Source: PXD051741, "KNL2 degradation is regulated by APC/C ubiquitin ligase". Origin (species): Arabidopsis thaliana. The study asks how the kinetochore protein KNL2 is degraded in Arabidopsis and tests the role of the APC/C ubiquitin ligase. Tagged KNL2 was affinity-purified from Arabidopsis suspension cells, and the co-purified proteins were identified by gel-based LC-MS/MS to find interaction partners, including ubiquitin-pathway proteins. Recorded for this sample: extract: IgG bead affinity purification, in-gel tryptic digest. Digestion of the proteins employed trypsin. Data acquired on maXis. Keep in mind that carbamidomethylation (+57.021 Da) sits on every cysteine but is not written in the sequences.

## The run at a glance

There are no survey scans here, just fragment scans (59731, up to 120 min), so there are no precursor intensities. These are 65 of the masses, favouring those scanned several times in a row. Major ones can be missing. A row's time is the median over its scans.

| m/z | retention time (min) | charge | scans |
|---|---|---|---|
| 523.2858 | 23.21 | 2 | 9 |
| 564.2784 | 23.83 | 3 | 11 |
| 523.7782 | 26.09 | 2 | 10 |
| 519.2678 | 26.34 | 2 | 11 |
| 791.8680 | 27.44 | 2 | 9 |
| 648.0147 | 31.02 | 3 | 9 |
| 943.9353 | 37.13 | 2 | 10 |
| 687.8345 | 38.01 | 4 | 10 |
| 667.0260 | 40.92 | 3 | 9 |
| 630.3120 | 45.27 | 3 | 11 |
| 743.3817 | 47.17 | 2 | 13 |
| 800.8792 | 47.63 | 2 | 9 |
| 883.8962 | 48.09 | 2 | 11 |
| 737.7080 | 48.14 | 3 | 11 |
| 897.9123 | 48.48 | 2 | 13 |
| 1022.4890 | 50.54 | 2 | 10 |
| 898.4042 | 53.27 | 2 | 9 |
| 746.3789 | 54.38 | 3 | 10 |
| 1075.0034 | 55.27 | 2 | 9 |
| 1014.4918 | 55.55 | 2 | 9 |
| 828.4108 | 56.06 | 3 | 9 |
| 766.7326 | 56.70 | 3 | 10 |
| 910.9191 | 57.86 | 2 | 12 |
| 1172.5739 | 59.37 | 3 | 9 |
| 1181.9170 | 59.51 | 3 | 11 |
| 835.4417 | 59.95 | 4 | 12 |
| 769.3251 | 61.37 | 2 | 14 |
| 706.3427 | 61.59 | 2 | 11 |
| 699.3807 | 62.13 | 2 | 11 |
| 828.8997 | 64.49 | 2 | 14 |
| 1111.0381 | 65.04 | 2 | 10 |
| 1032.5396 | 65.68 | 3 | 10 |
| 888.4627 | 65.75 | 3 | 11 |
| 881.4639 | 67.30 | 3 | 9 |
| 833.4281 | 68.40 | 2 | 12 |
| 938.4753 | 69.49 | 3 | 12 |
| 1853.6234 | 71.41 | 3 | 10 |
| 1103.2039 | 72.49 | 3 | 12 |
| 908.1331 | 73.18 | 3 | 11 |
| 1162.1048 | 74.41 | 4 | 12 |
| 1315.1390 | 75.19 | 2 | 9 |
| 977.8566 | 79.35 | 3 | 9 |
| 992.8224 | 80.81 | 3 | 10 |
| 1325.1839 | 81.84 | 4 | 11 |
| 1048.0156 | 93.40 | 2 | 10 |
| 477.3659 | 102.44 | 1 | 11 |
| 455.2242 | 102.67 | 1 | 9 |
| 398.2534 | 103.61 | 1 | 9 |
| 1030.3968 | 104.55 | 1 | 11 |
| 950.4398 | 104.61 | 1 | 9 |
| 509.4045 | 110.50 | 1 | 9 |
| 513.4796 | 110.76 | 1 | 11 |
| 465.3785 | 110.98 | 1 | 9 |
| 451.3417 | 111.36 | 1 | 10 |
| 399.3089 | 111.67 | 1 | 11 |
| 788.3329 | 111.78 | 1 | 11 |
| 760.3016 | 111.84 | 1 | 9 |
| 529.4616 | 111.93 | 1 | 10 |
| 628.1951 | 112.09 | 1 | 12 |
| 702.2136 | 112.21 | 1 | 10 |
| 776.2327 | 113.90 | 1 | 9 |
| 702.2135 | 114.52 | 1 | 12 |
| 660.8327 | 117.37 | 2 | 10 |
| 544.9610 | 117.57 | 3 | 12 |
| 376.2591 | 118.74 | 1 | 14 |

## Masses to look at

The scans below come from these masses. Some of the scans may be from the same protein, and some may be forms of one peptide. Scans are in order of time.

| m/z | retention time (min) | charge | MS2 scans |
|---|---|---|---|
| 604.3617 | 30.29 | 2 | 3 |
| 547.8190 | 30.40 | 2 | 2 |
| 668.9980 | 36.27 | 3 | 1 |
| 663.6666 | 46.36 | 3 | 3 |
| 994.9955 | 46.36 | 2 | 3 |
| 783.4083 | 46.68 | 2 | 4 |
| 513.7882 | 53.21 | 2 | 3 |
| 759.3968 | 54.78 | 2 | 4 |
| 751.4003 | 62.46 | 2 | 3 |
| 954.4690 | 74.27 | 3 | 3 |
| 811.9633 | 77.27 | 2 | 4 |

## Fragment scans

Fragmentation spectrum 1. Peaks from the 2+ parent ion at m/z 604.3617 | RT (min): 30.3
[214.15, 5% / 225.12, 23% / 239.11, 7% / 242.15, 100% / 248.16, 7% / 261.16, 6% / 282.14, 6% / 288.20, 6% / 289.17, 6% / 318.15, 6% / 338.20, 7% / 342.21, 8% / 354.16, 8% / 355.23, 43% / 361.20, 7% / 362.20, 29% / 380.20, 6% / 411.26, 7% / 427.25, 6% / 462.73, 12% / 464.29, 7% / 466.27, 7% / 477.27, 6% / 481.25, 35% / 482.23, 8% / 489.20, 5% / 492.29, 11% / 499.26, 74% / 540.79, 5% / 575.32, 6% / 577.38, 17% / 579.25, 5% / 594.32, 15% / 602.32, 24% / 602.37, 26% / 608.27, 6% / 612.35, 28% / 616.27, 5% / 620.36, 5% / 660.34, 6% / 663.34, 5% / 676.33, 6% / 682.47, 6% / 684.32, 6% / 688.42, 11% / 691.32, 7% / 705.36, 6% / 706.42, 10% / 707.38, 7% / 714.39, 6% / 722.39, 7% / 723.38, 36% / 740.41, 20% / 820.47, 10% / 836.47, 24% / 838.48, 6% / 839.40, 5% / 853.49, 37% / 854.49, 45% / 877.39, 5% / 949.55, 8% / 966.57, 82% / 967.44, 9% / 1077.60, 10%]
Interpreted peaks:
214.15 a2
225.12 b2-NH3
239.11 internal HT
242.15 b2
261.16 y2
338.20 b3-NH3
355.23 b3
362.20 y3
427.25 y7^2
481.25 y4-H2O
499.26 y4
612.35 y5
722.39 y6-H2O
723.38 y6-NH3
740.41 y6
853.49 y7
949.55 y8-NH3
966.57 y8
1077.60 y9-NH3
Peptide: LQILQIHTNK 0.99

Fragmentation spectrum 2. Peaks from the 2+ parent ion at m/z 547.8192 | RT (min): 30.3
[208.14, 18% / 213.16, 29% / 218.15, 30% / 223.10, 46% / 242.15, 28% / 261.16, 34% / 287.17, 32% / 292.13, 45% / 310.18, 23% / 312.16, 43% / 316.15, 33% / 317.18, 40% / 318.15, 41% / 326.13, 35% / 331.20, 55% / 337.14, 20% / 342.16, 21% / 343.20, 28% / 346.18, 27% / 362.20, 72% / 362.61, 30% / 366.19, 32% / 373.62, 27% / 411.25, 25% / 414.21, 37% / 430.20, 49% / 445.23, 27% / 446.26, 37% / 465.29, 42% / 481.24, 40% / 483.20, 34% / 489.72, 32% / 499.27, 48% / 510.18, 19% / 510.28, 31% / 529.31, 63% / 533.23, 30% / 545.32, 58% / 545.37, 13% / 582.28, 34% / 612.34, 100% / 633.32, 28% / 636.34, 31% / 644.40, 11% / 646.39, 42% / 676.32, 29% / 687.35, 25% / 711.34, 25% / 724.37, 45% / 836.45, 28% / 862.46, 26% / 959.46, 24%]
Against scan 1, the neutral mass is about 113.09 Da lighter. The peaks in common include scan 1's y2, y3, y4 and y5. Shifted by that mass: scan 1's b3 to 242.15 (b2 here).
Interpreted peaks:
242.15 b2
261.16 y2
362.20 y3
465.29 b4-H2O
481.24 y4-H2O
499.27 y4
612.34 y5
836.45 y7-NH3
Peptide: QILQIHTNK 0.98

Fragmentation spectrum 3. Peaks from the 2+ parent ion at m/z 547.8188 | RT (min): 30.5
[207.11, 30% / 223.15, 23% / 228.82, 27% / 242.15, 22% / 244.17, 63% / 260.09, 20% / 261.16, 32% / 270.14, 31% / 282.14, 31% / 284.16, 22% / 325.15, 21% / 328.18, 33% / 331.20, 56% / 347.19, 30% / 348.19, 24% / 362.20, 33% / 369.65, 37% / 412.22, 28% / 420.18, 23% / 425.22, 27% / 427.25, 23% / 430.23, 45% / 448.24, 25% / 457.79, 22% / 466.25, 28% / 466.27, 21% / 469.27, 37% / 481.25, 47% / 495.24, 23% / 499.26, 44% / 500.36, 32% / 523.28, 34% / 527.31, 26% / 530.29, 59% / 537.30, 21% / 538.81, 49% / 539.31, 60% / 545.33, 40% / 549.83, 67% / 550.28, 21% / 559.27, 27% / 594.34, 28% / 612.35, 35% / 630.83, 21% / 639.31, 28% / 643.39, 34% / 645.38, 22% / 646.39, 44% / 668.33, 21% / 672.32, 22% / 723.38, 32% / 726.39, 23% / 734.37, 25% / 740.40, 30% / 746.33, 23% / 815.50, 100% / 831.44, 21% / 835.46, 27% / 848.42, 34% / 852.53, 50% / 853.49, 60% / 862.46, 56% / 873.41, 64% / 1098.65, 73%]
The same precursor as scan 2 and at about the same time. The peaks in common include scan 2's b2, y2, y3, y4 and y5.
Interpreted peaks:
242.15 b2
261.16 y2
362.20 y3
427.25 y7^2
466.25 b8-NH3^2
466.27 b4-NH3
481.25 y4-H2O
499.26 y4
538.81 p-H2O^2
539.31 p-NH3^2
594.34 y5-H2O
612.35 y5
723.38 y6-NH3
740.40 y6
853.49 y7
Peptide: QILQIHTNK 0.99

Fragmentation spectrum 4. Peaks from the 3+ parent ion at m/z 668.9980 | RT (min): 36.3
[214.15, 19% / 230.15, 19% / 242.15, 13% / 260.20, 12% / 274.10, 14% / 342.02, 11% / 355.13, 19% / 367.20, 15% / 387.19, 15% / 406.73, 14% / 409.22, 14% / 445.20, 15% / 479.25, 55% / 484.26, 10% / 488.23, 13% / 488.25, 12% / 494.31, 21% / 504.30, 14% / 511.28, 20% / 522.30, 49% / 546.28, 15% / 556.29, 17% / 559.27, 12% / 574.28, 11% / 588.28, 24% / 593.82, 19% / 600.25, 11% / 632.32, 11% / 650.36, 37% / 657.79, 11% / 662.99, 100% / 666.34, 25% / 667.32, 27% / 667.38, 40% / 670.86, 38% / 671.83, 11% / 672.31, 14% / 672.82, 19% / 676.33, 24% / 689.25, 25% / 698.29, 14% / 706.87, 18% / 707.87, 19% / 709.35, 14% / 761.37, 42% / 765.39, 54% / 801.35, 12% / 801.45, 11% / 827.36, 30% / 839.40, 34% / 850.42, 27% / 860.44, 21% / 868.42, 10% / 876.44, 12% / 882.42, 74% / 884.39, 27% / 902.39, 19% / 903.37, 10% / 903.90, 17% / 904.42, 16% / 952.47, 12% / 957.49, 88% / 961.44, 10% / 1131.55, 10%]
Interpreted peaks:
214.15 a2
230.15 internal TK
242.15 b2
260.20 y2
479.25 y8^2
593.82 y10^2
632.32 y5
650.36 y11^2
662.99 p-H2O^3
689.25 b6-NH3
707.87 y12^2
761.37 y6
765.39 y13^2
801.35 b7-H2O
850.42 y15-CH4SO^2
860.44 y7
882.42 y15^2
902.39 b8-H2O
903.37 b8-NH3
957.49 y8
Peptide: QLSM(+15.99)DDLTKPVEEENIK 0.99

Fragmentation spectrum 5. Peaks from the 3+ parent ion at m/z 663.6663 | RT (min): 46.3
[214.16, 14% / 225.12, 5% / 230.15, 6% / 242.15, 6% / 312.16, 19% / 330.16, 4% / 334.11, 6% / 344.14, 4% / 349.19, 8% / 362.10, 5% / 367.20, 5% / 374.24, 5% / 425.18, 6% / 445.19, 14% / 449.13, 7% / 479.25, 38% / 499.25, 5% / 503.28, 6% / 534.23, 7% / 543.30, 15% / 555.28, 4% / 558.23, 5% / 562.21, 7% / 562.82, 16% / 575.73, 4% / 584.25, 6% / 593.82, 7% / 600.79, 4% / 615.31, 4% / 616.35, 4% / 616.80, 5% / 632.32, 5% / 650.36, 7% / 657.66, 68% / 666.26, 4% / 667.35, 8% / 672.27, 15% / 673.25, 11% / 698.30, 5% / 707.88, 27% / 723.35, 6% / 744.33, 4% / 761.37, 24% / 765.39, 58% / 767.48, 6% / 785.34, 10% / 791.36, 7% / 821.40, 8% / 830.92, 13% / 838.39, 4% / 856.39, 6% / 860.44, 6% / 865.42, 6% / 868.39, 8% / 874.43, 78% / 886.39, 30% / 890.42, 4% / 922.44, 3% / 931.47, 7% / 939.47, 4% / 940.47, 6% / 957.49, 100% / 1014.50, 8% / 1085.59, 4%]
Against scan 4, this peptide measures about 16.00 Da lighter. Shared peaks include that scan's y6, y7, y8, y8^2, y10^2, y11^2, y12^2 and y13^2. Moved by the same mass, divided by the ion's charge: scan 4's y15^2 to 874.43.
Interpreted peaks:
214.16 a2
225.12 b2-NH3
230.15 internal TK
242.15 b2
312.16 b3-NH3
334.11 internal SMD
362.10 internal MDD
374.24 y3
445.19 internal DDLT
449.13 internal SMDD
479.25 y8^2
503.28 y4
543.30 y9^2
584.25 internal PVEEE
593.82 y10^2
632.32 y5
650.36 y11^2
657.66 p-H2O^3
672.27 b6-H2O
673.25 b6-NH3
698.30 internal PVEEEN
707.88 y12^2
761.37 y6
765.39 y13^2
785.34 b7-H2O
830.92 y14^2
856.39 b15-H2O^2
860.44 y7
865.42 y15-H2O^2
874.43 y15^2
886.39 b8-H2O
939.47 y8-H2O
940.47 y8-NH3
957.49 y8
1014.50 b9-H2O
1085.59 y9
Peptide: QLSMDDLTKPVEEENIK 0.99

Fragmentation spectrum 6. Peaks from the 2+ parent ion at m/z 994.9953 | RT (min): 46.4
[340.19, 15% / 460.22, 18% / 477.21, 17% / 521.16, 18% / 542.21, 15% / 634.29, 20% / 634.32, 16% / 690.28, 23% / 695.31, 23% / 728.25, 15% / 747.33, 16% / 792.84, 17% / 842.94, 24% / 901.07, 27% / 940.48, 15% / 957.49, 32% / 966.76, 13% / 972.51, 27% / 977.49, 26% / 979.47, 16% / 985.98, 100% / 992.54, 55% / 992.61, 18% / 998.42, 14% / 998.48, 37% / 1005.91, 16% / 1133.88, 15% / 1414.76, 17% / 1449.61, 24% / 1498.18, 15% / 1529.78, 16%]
Interpreted peaks:
460.22 b4
690.28 b6
940.48 y8-NH3
957.49 y8
985.98 p-H2O^2
1414.76 y12
1529.78 y13
Peptide: QLSMDDLTKPVEEENIK 0.90

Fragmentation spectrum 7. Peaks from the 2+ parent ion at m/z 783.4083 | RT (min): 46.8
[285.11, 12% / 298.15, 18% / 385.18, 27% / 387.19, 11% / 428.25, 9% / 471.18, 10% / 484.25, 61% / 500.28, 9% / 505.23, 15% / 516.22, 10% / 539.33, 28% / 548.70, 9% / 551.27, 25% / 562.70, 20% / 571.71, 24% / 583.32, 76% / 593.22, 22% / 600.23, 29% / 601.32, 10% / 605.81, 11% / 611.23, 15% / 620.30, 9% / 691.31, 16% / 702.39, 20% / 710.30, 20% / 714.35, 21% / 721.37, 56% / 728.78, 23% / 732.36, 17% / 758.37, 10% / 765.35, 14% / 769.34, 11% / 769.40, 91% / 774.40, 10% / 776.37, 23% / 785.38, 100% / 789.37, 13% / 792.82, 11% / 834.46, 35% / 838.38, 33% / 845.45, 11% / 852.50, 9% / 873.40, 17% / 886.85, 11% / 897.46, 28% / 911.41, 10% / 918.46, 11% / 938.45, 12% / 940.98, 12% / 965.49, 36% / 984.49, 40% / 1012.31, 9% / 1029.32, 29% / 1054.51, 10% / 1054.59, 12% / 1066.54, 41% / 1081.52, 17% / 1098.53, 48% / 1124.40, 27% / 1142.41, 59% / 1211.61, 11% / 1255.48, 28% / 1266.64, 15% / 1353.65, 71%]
Interpreted peaks:
387.19 internal VSAE
500.28 b5
551.27 y5
583.32 b6-H2O
601.32 b6
714.35 b7-H2O
721.37 y7
732.36 b7
774.40 p-H2O^2
834.46 y8
845.45 b8
965.49 y9
1066.54 y10
1266.64 y12
1353.65 y13
Peptide: IVSAETMIGLSESTK 0.99

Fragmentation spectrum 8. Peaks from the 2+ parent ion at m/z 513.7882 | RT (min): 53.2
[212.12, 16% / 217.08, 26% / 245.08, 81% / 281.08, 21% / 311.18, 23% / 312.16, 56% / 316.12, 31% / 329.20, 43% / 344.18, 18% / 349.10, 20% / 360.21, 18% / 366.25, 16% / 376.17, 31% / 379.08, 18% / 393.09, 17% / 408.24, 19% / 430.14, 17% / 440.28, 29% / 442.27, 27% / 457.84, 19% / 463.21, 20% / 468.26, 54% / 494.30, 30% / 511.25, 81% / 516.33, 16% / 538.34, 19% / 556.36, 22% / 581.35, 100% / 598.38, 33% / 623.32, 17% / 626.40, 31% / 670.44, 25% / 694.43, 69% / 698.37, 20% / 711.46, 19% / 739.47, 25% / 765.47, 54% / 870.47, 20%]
Interpreted peaks:
217.08 a2
245.08 b2
311.18 y3-H2O
312.16 y3-NH3
316.12 b3
329.20 y3
468.26 y4-NH3
581.35 y5-NH3
598.38 y5
694.43 y6-NH3
698.37 b6
711.46 y6
765.47 y7-NH3
Peptide: DEALLRPGR 0.98

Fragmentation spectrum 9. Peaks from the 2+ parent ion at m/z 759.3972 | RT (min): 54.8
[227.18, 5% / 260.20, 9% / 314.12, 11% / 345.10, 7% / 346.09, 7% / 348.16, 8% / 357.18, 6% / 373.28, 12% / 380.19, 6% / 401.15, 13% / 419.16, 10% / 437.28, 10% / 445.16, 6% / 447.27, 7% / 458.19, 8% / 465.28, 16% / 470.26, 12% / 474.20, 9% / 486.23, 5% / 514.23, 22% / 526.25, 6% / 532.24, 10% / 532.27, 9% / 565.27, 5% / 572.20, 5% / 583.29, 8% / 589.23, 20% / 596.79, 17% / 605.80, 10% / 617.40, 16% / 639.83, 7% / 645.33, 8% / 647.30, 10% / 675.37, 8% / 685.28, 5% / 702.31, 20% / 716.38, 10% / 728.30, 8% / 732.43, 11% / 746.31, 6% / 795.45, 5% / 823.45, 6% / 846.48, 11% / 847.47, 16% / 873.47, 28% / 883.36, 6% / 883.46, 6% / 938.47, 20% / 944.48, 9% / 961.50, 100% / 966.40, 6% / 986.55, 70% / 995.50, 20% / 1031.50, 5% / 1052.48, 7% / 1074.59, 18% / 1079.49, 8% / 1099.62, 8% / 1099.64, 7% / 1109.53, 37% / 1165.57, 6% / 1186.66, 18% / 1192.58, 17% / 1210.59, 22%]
Interpreted peaks:
314.12 b3-H2O
348.16 internal M(+15.99)SI
401.15 b4-H2O
419.16 b4
514.23 b5-H2O
532.24 b5
532.27 y4
645.33 b6
647.30 y5
873.47 y7
986.55 y8
1099.64 y9
1186.66 y10
Peptide: SPM(+15.99)SIIILDDIER 0.99

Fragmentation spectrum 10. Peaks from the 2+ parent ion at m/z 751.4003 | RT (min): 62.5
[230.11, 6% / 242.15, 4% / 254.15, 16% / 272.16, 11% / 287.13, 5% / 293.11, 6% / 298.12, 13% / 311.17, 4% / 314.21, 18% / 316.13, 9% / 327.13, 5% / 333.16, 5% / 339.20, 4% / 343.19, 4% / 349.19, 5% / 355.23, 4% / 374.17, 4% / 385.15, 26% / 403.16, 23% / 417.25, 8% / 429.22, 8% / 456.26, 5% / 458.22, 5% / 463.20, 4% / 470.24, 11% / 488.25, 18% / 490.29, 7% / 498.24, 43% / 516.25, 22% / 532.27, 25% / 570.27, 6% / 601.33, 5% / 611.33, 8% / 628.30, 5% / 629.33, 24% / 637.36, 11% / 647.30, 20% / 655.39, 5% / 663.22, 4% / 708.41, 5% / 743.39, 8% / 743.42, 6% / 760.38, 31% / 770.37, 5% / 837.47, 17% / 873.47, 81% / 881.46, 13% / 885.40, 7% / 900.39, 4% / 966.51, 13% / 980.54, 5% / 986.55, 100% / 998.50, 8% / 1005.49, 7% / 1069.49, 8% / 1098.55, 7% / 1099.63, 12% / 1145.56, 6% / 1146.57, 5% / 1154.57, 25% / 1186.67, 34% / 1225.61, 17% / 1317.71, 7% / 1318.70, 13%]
Relative to scan 9, the neutral mass is about 15.99 Da lighter. The peaks in common include that scan's y4, y5, y7, y8, y9 and y10. Moved by the same mass: that scan's b4 to 403.16, b5 to 516.25, b6 to 629.33.
Interpreted peaks:
287.13 y2-NH3
298.12 b3-H2O
314.21 internal SII
316.13 b3
385.15 b4-H2O
403.16 b4
417.25 y3
429.22 internal PMSI
488.25 a5
498.24 b5-H2O
516.25 b5
532.27 y4
611.33 b6-H2O
629.33 b6
647.30 y5
760.38 y6
873.47 y7
986.55 y8
1099.63 y9
1186.67 y10
1317.71 y11
Peptide: SPMSIIILDDIER 0.99

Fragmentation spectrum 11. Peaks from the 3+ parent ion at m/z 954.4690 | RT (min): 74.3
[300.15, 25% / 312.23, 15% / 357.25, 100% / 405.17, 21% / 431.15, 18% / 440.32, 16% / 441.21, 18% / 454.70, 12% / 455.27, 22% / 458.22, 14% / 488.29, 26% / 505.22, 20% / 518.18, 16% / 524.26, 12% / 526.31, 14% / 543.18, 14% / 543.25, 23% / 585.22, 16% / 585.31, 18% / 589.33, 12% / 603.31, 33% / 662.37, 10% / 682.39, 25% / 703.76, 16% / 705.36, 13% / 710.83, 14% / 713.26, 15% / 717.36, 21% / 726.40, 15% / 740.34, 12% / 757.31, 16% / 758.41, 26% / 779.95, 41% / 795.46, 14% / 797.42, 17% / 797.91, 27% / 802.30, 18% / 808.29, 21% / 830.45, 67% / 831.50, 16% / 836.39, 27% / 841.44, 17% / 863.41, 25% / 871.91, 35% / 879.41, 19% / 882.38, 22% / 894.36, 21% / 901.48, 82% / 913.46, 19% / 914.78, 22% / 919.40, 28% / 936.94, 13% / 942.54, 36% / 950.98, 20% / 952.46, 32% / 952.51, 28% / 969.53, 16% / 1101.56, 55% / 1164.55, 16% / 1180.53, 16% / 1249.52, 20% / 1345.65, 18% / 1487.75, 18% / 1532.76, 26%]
Interpreted peaks:
357.25 y3
455.27 b4
488.29 y4
585.31 y5-H2O
603.31 y5
682.39 b6
717.36 y6
795.46 b7
830.45 y7
901.48 y8
942.54 b8
1101.56 y10
1487.75 b13
Peptide: VLNQLNLFSEDDVDSAAEALNDMPIK 0.90

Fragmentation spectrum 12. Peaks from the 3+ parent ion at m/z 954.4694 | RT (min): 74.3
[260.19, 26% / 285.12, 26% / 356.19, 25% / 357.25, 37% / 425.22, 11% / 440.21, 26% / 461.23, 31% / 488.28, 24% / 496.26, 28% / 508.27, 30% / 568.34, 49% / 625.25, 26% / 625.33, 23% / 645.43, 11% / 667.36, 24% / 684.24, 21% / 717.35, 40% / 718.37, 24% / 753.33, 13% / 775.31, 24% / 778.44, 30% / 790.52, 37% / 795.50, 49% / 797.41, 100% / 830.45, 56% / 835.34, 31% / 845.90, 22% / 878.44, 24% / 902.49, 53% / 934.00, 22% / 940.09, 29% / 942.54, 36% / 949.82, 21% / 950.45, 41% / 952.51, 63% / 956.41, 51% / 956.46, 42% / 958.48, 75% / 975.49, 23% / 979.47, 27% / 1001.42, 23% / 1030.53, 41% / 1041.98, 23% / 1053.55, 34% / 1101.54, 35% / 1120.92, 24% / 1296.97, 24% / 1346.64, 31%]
Same precursor as scan 11 and at about the same time. The peaks in common include scan 11's b8, y3, y4, y6, y7 and y10.
Interpreted peaks:
260.19 y2
356.19 internal LNQ
357.25 y3
488.28 y4
568.34 b5
717.35 y6
778.44 b7-NH3
830.45 y7
942.54 b8
1030.53 y9
1101.54 y10
Peptide: VLNQLNLFSEDDVDSAAEALNDMPIK 0.90

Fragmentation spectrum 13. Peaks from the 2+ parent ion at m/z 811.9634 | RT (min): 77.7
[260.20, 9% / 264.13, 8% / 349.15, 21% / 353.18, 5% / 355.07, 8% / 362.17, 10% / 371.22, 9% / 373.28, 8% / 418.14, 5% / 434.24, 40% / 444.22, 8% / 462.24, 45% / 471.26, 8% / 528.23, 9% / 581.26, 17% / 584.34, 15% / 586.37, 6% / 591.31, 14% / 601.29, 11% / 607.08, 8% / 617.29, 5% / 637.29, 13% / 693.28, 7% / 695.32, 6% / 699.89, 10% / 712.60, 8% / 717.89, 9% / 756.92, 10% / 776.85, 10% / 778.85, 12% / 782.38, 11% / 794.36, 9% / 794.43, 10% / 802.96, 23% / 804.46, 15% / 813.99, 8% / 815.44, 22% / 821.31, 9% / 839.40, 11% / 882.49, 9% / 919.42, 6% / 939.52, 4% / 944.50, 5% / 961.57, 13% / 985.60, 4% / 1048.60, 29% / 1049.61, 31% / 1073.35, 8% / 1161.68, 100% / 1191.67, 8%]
Interpreted peaks:
260.20 y2
349.15 b3
373.28 y3
434.24 a4
444.22 b4-H2O
462.24 b4
802.96 p-H2O^2
961.57 y8
1048.60 y9
1049.61 y9+i
1161.68 y10
Peptide: FSNIISQTLM(+15.99)VLLK 0.90

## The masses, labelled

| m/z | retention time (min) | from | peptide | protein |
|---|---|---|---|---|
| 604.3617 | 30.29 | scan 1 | LQILQIHTNK | NSF |
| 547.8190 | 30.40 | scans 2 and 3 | QILQIHTNK | NSF |
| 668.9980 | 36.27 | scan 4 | QLSM(+15.99)DDLTKPVEEENIK | NSF |
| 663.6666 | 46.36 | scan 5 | QLSMDDLTKPVEEENIK | NSF |
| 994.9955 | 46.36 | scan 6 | QLSMDDLTKPVEEENIK | NSF |
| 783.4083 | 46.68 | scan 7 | IVSAETMIGLSESTK | NSF |
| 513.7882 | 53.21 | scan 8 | DEALLRPGR | NSF |
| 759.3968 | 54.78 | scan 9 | SPM(+15.99)SIIILDDIER | NSF |
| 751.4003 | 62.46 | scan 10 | SPMSIIILDDIER | NSF |
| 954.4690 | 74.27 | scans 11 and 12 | VLNQLNLFSEDDVDSAAEALNDMPIK | NSF |
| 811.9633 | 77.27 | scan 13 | FSNIISQTLM(+15.99)VLLK | NSF |

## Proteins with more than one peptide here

- Scans 1, 2, 3, 4, 5, 6, 7, 8, 9, 10, 11, 12 and 13: 8 peptides of Vesicle-fusing ATPase (NSF, Q9M0Y8). These scans cover residues 377-385, 401-410, 453-469, 561-575, 589-601, 612-625 and 672-697 of its 742 residues.